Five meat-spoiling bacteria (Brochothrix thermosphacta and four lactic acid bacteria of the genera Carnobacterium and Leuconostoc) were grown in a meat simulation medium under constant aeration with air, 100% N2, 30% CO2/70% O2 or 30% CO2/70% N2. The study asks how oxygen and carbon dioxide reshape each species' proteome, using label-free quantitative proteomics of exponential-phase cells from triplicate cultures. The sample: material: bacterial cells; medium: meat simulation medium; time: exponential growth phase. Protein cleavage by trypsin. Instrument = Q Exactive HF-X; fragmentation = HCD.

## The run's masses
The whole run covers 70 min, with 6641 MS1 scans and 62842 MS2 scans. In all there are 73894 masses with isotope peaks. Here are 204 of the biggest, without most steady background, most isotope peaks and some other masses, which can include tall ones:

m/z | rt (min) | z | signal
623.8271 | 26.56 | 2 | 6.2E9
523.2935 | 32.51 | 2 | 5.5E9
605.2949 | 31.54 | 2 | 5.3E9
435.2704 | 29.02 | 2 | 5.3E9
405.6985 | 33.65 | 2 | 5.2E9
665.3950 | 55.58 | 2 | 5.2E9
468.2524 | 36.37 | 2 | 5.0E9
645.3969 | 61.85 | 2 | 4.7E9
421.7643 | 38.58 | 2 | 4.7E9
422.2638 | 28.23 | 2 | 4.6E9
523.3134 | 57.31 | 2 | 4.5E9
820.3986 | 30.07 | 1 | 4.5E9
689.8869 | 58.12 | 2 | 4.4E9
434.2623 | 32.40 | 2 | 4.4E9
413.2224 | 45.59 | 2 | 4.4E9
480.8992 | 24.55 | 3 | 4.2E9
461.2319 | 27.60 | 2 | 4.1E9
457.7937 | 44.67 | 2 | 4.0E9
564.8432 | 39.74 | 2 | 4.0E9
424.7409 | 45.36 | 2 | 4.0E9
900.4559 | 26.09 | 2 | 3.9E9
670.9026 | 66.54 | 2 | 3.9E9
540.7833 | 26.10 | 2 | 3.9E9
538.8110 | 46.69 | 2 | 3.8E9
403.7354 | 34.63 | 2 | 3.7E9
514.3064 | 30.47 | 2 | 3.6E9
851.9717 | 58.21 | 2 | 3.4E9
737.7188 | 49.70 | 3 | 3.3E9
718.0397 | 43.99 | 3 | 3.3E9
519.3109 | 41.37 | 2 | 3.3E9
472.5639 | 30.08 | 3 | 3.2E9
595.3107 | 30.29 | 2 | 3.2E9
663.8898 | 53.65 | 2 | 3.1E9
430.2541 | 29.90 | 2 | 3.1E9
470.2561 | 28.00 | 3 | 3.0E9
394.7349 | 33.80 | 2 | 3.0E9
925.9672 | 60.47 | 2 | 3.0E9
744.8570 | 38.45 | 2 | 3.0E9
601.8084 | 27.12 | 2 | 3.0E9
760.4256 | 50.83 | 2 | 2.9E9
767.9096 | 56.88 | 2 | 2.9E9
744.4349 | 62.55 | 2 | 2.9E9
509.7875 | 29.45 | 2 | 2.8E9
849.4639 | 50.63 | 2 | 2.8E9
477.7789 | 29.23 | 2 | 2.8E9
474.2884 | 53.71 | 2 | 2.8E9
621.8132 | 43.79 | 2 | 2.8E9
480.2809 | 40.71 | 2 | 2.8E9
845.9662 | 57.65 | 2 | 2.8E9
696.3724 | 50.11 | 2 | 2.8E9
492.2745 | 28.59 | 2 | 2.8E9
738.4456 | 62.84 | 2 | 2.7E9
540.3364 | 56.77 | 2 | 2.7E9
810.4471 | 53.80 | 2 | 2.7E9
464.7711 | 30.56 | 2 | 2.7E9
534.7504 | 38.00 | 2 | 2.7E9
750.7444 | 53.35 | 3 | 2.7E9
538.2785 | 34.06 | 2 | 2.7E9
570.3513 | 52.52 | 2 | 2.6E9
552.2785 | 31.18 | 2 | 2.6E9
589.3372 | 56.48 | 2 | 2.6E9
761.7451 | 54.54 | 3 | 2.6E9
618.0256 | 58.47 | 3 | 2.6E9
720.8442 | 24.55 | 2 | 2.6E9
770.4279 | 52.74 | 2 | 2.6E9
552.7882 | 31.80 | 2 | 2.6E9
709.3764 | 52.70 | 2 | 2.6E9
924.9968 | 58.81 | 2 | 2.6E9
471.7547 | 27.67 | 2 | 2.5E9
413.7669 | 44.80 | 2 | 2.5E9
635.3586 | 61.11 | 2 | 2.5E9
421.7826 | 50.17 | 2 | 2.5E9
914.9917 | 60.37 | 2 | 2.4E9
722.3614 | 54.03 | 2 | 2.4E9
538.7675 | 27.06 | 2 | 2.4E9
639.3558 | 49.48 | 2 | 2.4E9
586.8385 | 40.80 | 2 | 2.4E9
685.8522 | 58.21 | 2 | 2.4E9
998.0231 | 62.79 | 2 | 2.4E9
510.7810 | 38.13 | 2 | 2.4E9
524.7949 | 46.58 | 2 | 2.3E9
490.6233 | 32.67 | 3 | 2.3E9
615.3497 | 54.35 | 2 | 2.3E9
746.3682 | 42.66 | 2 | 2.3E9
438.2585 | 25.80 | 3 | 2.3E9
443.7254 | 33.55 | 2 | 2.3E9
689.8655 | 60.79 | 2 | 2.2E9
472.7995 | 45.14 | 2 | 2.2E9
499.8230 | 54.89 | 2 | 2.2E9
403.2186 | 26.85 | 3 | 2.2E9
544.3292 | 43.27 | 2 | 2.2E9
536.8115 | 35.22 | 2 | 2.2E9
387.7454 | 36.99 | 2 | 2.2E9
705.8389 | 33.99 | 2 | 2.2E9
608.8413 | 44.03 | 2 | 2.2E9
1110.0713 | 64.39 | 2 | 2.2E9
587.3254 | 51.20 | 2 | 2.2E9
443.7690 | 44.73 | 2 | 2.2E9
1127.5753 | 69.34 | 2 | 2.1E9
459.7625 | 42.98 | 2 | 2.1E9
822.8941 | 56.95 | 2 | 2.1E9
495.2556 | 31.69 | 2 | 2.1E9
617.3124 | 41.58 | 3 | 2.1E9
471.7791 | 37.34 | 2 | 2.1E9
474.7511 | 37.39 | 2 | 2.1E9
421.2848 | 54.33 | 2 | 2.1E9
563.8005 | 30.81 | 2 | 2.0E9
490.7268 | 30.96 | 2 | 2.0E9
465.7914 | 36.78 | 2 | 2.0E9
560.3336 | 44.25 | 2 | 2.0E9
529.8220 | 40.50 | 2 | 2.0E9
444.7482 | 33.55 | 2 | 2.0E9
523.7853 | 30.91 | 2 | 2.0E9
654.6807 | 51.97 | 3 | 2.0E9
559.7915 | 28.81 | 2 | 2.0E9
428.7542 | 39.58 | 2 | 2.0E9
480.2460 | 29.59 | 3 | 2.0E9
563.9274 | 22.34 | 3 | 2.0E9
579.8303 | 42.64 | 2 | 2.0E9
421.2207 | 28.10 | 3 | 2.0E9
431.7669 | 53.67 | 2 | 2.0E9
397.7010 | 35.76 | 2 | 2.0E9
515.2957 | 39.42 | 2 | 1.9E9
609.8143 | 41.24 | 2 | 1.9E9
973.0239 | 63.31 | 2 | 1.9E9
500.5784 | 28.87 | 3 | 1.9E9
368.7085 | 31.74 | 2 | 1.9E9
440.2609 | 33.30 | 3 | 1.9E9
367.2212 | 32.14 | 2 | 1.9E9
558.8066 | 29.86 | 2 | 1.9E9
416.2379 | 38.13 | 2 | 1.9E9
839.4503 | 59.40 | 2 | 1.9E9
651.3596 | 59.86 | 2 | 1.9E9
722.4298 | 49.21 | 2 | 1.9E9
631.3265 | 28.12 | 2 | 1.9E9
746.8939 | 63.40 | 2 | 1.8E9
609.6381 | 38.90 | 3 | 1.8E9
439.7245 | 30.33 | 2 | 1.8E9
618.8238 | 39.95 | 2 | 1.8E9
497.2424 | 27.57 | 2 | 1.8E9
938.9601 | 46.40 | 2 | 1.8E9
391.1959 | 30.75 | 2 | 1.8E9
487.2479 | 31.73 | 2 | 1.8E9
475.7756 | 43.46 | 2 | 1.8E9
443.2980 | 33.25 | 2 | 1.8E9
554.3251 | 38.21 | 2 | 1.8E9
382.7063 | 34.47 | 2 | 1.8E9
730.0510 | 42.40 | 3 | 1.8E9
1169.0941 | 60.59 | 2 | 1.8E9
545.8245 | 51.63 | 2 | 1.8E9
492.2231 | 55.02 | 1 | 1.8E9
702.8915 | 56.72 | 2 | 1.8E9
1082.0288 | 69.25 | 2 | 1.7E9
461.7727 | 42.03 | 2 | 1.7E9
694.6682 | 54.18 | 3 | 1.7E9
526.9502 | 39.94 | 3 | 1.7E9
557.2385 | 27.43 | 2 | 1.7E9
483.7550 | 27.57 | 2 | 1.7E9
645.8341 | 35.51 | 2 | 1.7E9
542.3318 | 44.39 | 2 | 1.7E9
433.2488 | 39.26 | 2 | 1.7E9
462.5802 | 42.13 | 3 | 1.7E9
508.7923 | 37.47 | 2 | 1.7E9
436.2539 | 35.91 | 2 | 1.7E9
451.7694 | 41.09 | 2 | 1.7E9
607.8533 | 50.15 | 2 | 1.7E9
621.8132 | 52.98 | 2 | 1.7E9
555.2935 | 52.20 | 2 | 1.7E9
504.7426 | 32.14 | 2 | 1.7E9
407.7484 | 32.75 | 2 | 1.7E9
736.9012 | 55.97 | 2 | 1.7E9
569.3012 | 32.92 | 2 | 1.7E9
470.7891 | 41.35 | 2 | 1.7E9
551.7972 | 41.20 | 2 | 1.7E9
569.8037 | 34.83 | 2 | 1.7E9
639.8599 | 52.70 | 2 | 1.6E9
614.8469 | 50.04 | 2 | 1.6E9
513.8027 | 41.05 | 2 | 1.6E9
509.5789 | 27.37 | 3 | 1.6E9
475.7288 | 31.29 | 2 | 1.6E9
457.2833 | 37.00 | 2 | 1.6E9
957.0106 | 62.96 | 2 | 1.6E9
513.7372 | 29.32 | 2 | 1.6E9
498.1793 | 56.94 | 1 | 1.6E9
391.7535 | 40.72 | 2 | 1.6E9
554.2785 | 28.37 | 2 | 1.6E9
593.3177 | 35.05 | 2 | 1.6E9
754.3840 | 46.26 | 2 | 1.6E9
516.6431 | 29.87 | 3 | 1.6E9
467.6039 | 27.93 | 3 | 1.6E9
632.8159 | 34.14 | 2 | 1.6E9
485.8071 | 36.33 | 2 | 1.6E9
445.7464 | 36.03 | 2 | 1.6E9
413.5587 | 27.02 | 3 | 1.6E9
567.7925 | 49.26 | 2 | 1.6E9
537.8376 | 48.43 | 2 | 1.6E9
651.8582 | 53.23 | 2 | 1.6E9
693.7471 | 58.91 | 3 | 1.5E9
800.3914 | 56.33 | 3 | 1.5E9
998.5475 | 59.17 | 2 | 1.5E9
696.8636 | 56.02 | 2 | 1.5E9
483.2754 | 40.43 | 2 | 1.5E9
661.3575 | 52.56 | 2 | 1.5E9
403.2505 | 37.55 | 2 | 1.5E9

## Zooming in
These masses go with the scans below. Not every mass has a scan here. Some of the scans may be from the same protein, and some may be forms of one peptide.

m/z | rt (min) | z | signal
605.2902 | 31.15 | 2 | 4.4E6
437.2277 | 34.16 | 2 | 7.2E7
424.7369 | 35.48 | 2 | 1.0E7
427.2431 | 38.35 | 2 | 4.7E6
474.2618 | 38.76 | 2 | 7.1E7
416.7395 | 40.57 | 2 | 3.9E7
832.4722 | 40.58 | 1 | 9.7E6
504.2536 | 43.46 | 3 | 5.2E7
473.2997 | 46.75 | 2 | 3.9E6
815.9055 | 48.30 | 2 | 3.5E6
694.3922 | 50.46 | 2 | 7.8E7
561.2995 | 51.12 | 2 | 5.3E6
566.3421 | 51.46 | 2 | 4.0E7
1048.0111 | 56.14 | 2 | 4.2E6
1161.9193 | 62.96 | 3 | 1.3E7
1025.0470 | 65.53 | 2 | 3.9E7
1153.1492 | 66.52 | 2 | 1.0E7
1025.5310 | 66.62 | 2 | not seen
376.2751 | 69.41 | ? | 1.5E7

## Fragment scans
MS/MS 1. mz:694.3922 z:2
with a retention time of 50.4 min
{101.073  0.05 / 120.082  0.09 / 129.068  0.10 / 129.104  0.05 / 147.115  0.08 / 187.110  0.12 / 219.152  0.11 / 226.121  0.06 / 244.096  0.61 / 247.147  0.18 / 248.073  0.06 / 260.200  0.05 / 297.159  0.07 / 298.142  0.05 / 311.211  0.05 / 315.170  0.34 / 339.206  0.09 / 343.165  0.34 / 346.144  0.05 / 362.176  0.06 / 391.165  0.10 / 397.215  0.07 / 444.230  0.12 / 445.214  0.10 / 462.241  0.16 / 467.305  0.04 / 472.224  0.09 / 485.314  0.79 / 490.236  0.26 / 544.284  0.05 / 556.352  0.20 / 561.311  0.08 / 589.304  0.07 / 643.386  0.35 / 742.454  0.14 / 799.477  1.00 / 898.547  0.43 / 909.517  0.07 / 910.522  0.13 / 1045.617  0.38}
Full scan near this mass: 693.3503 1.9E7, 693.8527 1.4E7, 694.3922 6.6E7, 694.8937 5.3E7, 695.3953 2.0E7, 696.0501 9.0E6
Rank 1: GADVFVGVSAPGALK
Estimated probability: 99%
Protein: NADP-dependent malic enzyme (RAK27_14050, A0AAW9K4X3)
Explained peaks: [(101.073, "a2"), (120.082, "imm F"), (129.068, "b2"), (129.104, "y1-H2O"), (147.115, "y1"), (187.110, "int(VS)"), (219.152, "int(VF-CO)"), (226.121, "int(APG)"), (244.096, "b3"), (247.147, "int(VF)"), (260.200, "y2"), (297.159, "int(APGA)"), (315.170, "a4"), (339.206, "int(PGAL)"), (343.165, "b4"), (362.176, "int(DVF)"), (462.241, "a5"), (472.224, "b5-H2O"), (485.314, "y5"), (490.236, "b5"), (556.352, "y6"), (561.311, "a6"), (589.304, "b6"), (643.386, "y7"), (742.454, "y8"), (799.477, "y9"), (898.547, "y10"), (1045.617, "y11")]

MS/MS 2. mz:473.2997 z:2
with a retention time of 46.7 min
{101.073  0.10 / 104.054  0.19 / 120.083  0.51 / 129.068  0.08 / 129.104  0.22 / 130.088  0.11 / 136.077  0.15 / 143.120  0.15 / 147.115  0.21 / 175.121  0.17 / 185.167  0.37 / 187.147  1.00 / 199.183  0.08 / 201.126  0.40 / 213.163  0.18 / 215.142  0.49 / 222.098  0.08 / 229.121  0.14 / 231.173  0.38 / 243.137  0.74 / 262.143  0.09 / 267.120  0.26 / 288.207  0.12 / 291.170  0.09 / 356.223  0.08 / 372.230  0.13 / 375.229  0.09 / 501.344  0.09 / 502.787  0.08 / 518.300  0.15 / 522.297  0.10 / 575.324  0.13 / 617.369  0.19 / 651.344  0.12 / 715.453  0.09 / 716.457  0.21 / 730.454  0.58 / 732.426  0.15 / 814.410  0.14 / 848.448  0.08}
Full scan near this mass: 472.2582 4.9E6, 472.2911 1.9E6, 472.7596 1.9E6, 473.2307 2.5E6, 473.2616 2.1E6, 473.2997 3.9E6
Rank 1: TILVTEIR picked at isotope +1
Estimated probability: 90%
Protein: Foldase protein PrsA (prsA, A0AAW9K2S6)
Explained peaks: [(175.121, "y1"), (187.147, "a2"), (215.142, "b2"), (288.207, "y2"), (518.300, "y4"), (617.369, "y5"), (730.454, "y6")]

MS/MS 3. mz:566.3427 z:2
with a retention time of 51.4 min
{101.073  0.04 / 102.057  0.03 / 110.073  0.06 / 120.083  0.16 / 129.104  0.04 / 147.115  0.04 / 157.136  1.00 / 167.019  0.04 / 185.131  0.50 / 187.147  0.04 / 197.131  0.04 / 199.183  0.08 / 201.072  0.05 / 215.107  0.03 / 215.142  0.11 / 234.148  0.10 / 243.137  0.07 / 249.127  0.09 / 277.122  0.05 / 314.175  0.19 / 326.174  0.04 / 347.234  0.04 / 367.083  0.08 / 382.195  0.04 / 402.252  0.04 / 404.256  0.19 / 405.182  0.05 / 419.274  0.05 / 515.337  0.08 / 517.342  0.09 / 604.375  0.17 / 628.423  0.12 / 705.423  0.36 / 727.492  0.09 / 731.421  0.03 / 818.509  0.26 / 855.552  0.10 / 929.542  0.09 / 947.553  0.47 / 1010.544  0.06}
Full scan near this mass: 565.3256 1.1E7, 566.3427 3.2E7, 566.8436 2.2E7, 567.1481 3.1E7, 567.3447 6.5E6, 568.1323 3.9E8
Rank 1: AIELTSLGLSK
Estimated probability: 99%
Protein: LexA repressor (lexA, A0AAW9JRL2)
Explained peaks: [(102.057, "imm E"), (129.104, "y1-H2O"), (147.115, "y1"), (157.136, "a2"), (185.131, "b2"), (187.147, "int(LT-CO)"), (197.131, "int(LT-H2O)"), (215.142, "int(LT)"), (234.148, "y2"), (243.137, "int(IE)"), (314.175, "b3"), (347.234, "y3"), (404.256, "y4"), (517.342, "y5"), (604.375, "y6"), (705.423, "y7"), (818.509, "y8"), (929.542, "y9-H2O"), (947.553, "y9")]
Likely also present: FEQVILNIR, charge 2, m/z 566.34; its peaks: b2 277.122, y3 402.252, b3 405.182, y4 515.337, y5 628.423, y6 727.492, y7 855.552

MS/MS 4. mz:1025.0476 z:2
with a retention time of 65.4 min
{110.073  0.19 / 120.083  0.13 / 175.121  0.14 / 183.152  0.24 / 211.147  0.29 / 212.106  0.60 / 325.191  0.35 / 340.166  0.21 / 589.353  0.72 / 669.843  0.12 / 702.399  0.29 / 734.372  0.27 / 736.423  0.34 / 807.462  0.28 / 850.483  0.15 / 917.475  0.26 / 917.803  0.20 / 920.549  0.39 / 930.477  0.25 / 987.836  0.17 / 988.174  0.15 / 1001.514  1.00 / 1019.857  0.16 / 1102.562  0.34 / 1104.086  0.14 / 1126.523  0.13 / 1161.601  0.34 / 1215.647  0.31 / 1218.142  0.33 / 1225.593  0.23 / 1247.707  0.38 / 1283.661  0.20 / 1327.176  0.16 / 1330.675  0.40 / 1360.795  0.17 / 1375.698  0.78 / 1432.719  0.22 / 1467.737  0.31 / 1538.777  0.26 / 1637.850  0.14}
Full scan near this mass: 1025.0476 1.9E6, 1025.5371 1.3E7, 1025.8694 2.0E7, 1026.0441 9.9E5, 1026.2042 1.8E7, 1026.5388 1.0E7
Rank 1: SDFPNQINNVLAFPGIFR
Estimated probability: 90%
Protein: NADP-dependent malic enzyme (RAK27_14050, A0AAW9K4X3)
Explained peaks: [(120.083, "imm F"), (175.121, "y1"), (340.166, "int(PNQ)"), (589.353, "y5"), (736.423, "y6"), (807.462, "y7"), (850.483, "y15++"), (920.549, "y8"), (1225.593, "b11-NH3"), (1247.707, "y11"), (1360.795, "y12")]
Likely also present: LPNPSMIDEEVIVVAHDLTPSDTAQLNR, charge 3, m/z 1025.54; its peaks: b2 211.147, b3 325.191, y6 702.399, y9 1001.514, y10 1102.562, b10 1126.523, y11 1215.647, y12 1330.675, y13 1467.737, y14 1538.777, y15 1637.850

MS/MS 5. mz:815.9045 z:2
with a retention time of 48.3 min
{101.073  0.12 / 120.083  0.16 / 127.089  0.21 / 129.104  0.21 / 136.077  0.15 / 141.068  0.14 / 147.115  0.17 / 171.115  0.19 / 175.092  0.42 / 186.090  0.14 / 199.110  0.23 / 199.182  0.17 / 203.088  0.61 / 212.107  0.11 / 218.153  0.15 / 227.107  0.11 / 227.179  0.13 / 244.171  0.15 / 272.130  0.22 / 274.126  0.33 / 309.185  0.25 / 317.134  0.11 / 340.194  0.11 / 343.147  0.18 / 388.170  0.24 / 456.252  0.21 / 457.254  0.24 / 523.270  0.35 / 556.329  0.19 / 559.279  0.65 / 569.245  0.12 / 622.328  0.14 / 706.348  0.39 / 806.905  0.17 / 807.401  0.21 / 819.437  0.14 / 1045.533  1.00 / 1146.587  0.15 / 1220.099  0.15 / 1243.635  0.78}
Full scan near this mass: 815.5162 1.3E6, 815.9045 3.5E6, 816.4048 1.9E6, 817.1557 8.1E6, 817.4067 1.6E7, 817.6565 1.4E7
Rank 1: AMANPTPEIFPDEAK
Estimated probability: 99%
Protein: NADP-dependent malic enzyme (RAK27_14050, A0AAW9K4X3)
Explained peaks: [(120.083, "imm F"), (129.104, "y1-H2O"), (147.115, "y1"), (171.115, "int(PT-CO)"), (175.092, "a2"), (186.090, "int(AN)"), (199.110, "int(PT)"), (203.088, "b2"), (212.107, "int(NP)"), (218.153, "y2"), (227.107, "int(PE)"), (274.126, "b3"), (317.134, "int(MAN)"), (340.194, "int(PEI)"), (388.170, "b4"), (523.270, "y9++"), (559.279, "y5"), (569.245, "b6-NH3"), (622.328, "y11++"), (706.348, "y6"), (806.905, "prec-H2O++"), (807.401, "prec-H2O++ M+1"), (819.437, "y7"), (1045.533, "y9"), (1146.587, "y10"), (1243.635, "y11")]

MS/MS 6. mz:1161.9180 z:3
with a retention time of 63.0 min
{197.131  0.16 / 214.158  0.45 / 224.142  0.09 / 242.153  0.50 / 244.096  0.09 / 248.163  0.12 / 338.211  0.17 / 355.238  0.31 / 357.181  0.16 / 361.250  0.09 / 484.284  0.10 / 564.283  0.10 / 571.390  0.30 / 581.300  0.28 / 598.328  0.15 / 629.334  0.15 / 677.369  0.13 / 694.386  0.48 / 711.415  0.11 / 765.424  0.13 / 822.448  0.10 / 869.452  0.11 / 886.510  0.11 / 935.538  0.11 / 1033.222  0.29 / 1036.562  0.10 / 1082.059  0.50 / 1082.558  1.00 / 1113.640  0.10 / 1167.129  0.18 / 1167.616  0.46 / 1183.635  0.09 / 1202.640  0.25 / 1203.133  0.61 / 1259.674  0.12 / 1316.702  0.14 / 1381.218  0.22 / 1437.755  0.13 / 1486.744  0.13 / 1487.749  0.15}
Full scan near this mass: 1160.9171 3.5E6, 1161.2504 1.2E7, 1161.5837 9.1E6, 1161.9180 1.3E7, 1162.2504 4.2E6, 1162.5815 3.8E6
Rank 1: unknown

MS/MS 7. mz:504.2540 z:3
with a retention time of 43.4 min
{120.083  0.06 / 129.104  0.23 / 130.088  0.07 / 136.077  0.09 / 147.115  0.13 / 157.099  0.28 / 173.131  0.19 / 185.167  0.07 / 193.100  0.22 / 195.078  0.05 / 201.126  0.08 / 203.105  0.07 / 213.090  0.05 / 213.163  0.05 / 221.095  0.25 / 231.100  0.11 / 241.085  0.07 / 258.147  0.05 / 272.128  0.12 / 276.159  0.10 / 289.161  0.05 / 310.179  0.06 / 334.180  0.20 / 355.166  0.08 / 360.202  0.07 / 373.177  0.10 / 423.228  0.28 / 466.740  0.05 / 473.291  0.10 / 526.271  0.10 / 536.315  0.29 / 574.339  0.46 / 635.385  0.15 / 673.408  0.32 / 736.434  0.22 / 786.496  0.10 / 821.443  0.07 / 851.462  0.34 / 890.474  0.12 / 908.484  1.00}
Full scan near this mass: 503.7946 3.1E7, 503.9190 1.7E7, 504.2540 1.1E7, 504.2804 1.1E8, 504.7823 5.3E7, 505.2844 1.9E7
Rank 1: none found

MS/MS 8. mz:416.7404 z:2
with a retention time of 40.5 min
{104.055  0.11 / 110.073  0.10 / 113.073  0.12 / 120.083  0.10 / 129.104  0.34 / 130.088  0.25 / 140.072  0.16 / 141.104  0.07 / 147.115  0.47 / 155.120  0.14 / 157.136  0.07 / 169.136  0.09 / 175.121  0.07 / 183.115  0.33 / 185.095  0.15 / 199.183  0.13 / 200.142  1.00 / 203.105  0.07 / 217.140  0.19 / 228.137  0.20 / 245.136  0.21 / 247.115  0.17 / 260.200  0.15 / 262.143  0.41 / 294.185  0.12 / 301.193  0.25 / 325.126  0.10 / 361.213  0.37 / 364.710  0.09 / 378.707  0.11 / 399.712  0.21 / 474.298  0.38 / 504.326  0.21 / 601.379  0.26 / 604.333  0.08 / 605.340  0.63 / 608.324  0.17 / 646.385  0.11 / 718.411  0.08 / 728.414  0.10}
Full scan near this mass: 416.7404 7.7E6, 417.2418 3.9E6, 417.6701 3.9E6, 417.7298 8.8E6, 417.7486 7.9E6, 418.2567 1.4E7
Rank 1: NLMIVDK
Estimated probability: 99%
Protein: NADP-dependent malic enzyme (RAK27_14050, A0AAW9K4X3)
Explained peaks: [(104.055, "imm M"), (129.104, "y1-H2O"), (130.088, "y1-NH3"), (147.115, "y1"), (200.142, "a2"), (217.140, "int(LM-CO)"), (228.137, "b2"), (245.136, "int(LM)"), (262.143, "y2"), (361.213, "y3"), (474.298, "y4"), (605.340, "y5")]

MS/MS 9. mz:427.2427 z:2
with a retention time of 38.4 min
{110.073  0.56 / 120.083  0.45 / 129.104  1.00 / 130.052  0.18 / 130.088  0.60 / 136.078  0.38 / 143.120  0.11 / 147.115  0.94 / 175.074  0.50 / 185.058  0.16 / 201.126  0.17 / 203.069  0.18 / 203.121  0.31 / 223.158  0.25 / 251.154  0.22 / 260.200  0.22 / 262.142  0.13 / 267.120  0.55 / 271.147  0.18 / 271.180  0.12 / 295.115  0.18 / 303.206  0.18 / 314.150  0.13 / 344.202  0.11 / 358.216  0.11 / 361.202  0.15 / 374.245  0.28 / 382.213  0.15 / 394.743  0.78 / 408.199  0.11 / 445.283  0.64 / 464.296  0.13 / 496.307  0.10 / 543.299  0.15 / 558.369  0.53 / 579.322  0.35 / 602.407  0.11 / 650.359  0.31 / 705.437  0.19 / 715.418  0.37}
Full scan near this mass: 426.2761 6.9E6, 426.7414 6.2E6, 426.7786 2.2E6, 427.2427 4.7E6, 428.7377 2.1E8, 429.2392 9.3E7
Rank 1: M(+15.99)FLAAGVK picked at isotope +1
Estimated probability: 99%
Protein: NADP-dependent malic enzyme (RAK27_14050, A0AAW9K4X3)
Explained peaks: [(120.083, "imm F"), (129.104, "y1-H2O"), (130.088, "y1-NH3"), (147.115, "y1"), (267.120, "a2"), (295.115, "b2"), (303.206, "y3"), (344.202, "b3-CH4SO"), (374.245, "y4"), (394.743, "prec-CH4SO++"), (408.199, "b3"), (445.283, "y5"), (543.299, "b6-CH4SO"), (558.369, "y6"), (705.437, "y7")]

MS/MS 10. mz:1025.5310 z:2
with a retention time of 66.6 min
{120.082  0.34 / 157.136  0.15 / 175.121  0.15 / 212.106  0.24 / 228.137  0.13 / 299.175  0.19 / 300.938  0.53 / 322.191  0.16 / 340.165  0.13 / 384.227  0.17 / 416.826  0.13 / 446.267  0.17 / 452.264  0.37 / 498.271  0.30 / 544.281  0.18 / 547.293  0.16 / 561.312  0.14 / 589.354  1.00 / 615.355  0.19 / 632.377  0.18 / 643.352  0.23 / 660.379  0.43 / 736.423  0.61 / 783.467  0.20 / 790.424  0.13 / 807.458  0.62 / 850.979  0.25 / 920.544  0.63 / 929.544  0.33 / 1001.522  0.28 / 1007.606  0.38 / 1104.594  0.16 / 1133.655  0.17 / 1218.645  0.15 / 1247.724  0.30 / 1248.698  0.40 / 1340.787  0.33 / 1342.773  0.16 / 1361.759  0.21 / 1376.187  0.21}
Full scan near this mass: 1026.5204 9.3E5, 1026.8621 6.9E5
Compared with scan 4, the neutral mass is about 0.97 Da heavier. The peaks in common include that scan's y1, y5, y6, y7 and y8. Shifted by that mass, divided by the ion's charge: that scan's y11 to 1248.698, y12 to 1361.759, y15++ to 850.979.
Rank 1: SDFPNQIN(+0.98)NVLAFPGIFR
Estimated probability: 98%
Protein: NADP-dependent malic enzyme (RAK27_14050, A0AAW9K4X3)
Explained peaks: [(120.082, "imm F"), (175.121, "y1"), (322.191, "y2"), (340.165, "int(PNQ)"), (589.354, "y5"), (736.423, "y6"), (790.424, "y7-NH3"), (807.458, "y7"), (850.979, "y15++"), (920.544, "y8"), (1133.655, "y10"), (1248.698, "y11"), (1361.759, "y12")]

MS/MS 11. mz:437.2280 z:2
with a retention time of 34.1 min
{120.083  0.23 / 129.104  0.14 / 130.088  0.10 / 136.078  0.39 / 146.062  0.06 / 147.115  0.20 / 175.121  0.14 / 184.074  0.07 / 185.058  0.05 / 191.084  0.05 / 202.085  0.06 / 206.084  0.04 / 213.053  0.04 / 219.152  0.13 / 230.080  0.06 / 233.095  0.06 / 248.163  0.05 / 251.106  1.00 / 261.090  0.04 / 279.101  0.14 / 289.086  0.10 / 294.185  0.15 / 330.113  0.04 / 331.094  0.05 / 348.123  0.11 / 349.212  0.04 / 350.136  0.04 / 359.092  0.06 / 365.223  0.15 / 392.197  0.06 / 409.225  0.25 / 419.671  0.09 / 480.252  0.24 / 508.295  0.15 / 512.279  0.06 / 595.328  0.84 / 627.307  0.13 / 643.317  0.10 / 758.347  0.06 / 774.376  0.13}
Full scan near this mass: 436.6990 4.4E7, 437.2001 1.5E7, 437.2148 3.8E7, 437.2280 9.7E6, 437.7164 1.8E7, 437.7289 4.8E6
Rank 1: VFDYTTK
Estimated probability: 99%
Protein: NADP-dependent malic enzyme (RAK27_14050, A0AAW9K4X3)
Explained peaks: [(120.083, "imm F"), (129.104, "y1-H2O"), (130.088, "y1-NH3"), (136.078, "imm Y"), (147.115, "y1"), (219.152, "a2"), (248.163, "y2"), (349.212, "y3"), (512.279, "y4"), (627.307, "y5"), (774.376, "y6")]
Likely also present: NDYDAFK, charge 2, m/z 436.70; its peaks: b2 230.080, y2 294.185, y3 365.223, y4 480.252, y5 643.317, y6 758.347

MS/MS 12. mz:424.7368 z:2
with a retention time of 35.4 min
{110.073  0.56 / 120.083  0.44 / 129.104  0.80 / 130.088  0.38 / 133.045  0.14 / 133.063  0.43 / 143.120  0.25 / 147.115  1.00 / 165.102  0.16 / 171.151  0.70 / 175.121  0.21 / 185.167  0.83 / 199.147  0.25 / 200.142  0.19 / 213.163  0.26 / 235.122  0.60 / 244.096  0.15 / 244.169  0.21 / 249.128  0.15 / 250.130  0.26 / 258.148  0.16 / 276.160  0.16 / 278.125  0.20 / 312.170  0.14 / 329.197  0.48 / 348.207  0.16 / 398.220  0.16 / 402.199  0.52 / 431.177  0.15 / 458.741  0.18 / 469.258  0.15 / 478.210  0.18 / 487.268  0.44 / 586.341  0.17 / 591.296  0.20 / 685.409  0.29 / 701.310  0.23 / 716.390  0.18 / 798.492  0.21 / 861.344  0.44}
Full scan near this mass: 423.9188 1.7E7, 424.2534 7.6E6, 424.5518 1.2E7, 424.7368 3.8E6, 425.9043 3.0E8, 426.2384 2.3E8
Rank 1: NLM(+15.99)IVDK
Estimated probability: 60%
Protein: NADP-dependent malic enzyme (RAK27_14050, A0AAW9K4X3), if the peptide is right
Explained peaks: [(130.088, "y1-NH3"), (147.115, "y1"), (200.142, "a2"), (716.390, "y6-H2O")]

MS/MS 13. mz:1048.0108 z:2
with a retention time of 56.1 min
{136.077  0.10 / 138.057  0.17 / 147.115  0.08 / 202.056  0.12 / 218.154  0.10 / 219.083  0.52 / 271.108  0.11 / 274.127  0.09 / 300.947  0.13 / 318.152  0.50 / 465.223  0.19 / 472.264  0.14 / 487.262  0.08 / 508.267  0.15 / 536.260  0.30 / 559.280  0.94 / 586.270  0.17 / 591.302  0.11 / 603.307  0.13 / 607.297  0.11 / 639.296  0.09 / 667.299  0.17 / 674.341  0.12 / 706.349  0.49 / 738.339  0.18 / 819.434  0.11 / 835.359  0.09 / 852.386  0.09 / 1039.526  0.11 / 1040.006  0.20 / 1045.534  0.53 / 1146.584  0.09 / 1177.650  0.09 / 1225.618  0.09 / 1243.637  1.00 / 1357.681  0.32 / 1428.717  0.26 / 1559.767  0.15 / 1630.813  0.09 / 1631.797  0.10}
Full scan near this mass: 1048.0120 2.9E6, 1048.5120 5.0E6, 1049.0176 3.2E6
Against scan 5, this peptide measures about 464.21 Da heavier. Recurring here: scan 5's y1, y2, y5, y6, y7, y9, y10 and y11. Moved by the same mass: scan 5's b2 to 667.299 (b6 here), b3 to 738.339 (b7 here), b4 to 852.386 (b8 here).
Rank 1: AM(+15.99)VFAMANPTPEIFPDEAK
Estimated probability: 99%
Protein: NADP-dependent malic enzyme (RAK27_14050, A0AAW9K4X3)
Explained peaks: [(147.115, "y1"), (218.154, "y2"), (219.083, "b2"), (274.127, "int(AMA)"), (318.152, "b3"), (465.223, "b4"), (472.264, "b5-CH4SO"), (487.262, "int(PEIF)"), (508.267, "a5"), (536.260, "b5"), (559.280, "y5"), (603.307, "b6-CH4SO"), (667.299, "b6"), (674.341, "b7-CH4SO"), (706.349, "y6"), (738.339, "b7"), (819.434, "y7"), (835.359, "b8-NH3"), (852.386, "b8"), (1045.534, "y9"), (1146.584, "y10"), (1225.618, "y11-H2O"), (1243.637, "y11"), (1357.681, "y12"), (1428.717, "y13"), (1559.767, "y14"), (1630.813, "y15")]

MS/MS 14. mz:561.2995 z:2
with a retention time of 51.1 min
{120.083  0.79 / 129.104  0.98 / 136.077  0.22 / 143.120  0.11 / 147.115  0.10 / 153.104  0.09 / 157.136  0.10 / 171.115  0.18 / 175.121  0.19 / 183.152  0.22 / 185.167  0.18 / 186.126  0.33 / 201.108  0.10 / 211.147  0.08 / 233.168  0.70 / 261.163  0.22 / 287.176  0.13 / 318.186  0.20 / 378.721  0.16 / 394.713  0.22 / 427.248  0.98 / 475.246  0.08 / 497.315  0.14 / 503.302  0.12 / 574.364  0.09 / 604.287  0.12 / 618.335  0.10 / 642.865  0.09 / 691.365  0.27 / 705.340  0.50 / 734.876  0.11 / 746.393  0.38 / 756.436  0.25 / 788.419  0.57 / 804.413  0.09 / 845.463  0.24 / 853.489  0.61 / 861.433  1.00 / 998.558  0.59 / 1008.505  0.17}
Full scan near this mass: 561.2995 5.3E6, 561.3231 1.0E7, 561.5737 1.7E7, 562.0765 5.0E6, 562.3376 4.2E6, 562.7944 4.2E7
Rank 1: LFGVTENWR
Estimated probability: 99%
Protein: DUF1048 domain-containing protein (RAK27_07140, A0AAW9K5B8)
Explained peaks: [(120.083, "imm F"), (175.121, "y1"), (233.168, "a2"), (261.163, "b2"), (318.186, "b3"), (475.246, "y3"), (604.287, "y4"), (705.340, "y5"), (804.413, "y6"), (861.433, "y7"), (1008.505, "y8")]

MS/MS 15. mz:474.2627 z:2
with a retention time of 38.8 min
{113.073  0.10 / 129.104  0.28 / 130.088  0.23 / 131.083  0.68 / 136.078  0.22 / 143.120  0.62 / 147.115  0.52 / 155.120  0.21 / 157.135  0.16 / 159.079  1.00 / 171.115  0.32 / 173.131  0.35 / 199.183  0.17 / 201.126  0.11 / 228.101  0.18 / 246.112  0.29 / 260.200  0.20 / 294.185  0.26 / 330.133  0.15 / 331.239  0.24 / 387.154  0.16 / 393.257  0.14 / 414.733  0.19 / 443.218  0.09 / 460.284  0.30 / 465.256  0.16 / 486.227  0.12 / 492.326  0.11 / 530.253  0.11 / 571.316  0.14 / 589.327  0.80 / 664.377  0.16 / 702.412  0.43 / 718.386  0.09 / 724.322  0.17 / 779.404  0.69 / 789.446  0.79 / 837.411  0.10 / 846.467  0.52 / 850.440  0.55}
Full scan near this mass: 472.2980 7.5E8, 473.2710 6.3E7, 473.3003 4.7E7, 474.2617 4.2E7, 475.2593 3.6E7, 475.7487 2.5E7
Rank 1: TGSLEEALK
Estimated probability: 99%
Protein: NADP-dependent malic enzyme (RAK27_14050, A0AAW9K4X3)
Explained peaks: [(129.104, "y1-H2O"), (130.088, "y1-NH3"), (131.083, "a2"), (147.115, "y1"), (159.079, "b2"), (173.131, "int(SL-CO)"), (201.126, "int(SL)"), (228.101, "b3-H2O"), (246.112, "b3"), (260.200, "y2"), (330.133, "int(EEA)"), (331.239, "y3"), (414.733, "y8-H2O++"), (443.218, "int(LEEA)"), (460.284, "y4"), (465.256, "prec-H2O++"), (571.316, "y5-H2O"), (589.327, "y5"), (702.412, "y6"), (789.446, "y7"), (846.467, "y8")]

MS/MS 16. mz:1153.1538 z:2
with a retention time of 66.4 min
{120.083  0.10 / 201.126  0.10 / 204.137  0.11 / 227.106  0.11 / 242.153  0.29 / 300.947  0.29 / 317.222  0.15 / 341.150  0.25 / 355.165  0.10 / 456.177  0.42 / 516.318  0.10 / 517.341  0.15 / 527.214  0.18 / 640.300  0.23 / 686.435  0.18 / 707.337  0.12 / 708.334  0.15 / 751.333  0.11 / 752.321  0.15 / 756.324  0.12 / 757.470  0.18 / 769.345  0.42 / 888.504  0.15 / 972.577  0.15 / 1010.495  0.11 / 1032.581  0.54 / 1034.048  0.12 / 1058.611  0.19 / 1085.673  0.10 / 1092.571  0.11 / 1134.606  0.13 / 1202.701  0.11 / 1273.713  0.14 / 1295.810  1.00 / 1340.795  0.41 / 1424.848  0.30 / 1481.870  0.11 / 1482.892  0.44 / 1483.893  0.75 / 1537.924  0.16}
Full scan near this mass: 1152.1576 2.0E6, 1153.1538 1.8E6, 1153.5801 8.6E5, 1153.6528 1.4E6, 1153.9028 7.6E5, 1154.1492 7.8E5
Rank 1: LQPENDALEPIILNEVSILGK
Estimated probability: 90%
Protein: LexA repressor (lexA, A0AAW9JRL2)
Explained peaks: [(204.137, "y2"), (242.153, "b2"), (317.222, "y3"), (341.150, "int(PEN)"), (355.165, "int(QPE)"), (456.177, "int(PEND)"), (517.341, "y5"), (527.214, "int(PENDA)"), (640.300, "int(PENDAL)"), (751.333, "b7-NH3"), (972.577, "y9"), (1010.495, "b9"), (1032.581, "y19++"), (1085.673, "y10"), (1295.810, "y12"), (1424.848, "y13"), (1537.924, "y14")]

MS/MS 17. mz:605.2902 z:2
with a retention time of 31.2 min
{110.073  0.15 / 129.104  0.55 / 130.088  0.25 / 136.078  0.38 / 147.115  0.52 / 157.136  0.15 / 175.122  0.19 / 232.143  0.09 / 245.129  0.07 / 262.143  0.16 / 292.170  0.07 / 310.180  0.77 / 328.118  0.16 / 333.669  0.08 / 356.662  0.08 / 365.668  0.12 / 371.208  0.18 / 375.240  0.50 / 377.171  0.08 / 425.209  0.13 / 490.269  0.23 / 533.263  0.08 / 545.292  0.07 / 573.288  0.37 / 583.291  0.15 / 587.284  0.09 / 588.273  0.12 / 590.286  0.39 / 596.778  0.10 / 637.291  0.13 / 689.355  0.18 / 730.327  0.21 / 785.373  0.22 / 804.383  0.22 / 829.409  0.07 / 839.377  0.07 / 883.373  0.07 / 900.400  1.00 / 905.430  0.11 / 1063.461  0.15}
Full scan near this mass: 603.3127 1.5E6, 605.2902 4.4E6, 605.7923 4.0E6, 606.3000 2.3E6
Rank 1: RVDAMPDDYK
Estimated probability: 99%
Protein: DUF1048 domain-containing protein (RAK27_07140, A0AAW9K5B8)
Explained peaks: [(129.104, "y1-H2O"), (130.088, "y1-NH3"), (136.078, "imm Y"), (147.115, "y1"), (292.170, "y2-H2O"), (310.180, "y2"), (328.118, "int(PDD)"), (371.208, "b3"), (425.209, "y3"), (545.292, "a5"), (573.288, "b5"), (596.778, "prec-NH3++"), (637.291, "y5"), (785.373, "b7"), (839.377, "y7"), (883.373, "b8-NH3"), (900.400, "b8"), (1063.461, "b9")]

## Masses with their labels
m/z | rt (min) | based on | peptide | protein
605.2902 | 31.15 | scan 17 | RVDAMPDDYK | DUF1048 domain-containing protein (A0AAW9K5B8)
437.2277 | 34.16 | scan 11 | VFDYTTK | NADP-dependent malic enzyme (A0AAW9K4X3)
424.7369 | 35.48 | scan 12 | NLM(+15.99)IVDK (uncertain) | NADP-dependent malic enzyme (A0AAW9K4X3), if the peptide is right
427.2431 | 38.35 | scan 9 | M(+15.99)FLAAGVK picked at isotope +1 | NADP-dependent malic enzyme (A0AAW9K4X3)
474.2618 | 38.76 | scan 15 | TGSLEEALK | NADP-dependent malic enzyme (A0AAW9K4X3)
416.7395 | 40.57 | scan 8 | NLMIVDK | NADP-dependent malic enzyme (A0AAW9K4X3)
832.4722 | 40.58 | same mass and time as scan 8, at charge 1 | NLMIVDK | NADP-dependent malic enzyme (A0AAW9K4X3)
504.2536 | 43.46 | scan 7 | not assigned | -
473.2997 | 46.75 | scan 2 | TILVTEIR picked at isotope +1 | prsA
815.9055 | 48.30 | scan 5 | AMANPTPEIFPDEAK | NADP-dependent malic enzyme (A0AAW9K4X3)
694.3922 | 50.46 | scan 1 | GADVFVGVSAPGALK | NADP-dependent malic enzyme (A0AAW9K4X3)
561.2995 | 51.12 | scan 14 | LFGVTENWR | DUF1048 domain-containing protein (A0AAW9K5B8)
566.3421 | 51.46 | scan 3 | AIELTSLGLSK | lexA
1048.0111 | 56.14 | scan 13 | AM(+15.99)VFAMANPTPEIFPDEAK | NADP-dependent malic enzyme (A0AAW9K4X3)
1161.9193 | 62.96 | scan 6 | not assigned | -
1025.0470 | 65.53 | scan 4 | SDFPNQINNVLAFPGIFR | NADP-dependent malic enzyme (A0AAW9K4X3)
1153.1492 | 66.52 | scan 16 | LQPENDALEPIILNEVSILGK | lexA
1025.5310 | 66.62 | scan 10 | SDFPNQIN(+0.98)NVLAFPGIFR | NADP-dependent malic enzyme (A0AAW9K4X3)
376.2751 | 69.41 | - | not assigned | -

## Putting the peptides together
- Scans 1, 4, 5, 8, 9, 10, 11, 13 and 15: 8 peptides of NADP-dependent malic enzyme (RAK27_14050, A0AAW9K4X3). These scans cover residues 55-61, 203-217, 245-268, 279-297 and 309-326 of its 384 residues. Scan 12 may belong here too.
- Scans 3 and 16: 2 peptides of LexA repressor (lexA, A0AAW9JRL2). These scans cover residues 66-76 and 177-197 of its 207 residues.
- Scans 14 and 17: 2 peptides of DUF1048 domain-containing protein (RAK27_07140, A0AAW9K5B8). These scans cover residues 6-14 and 26-35 of its 120 residues.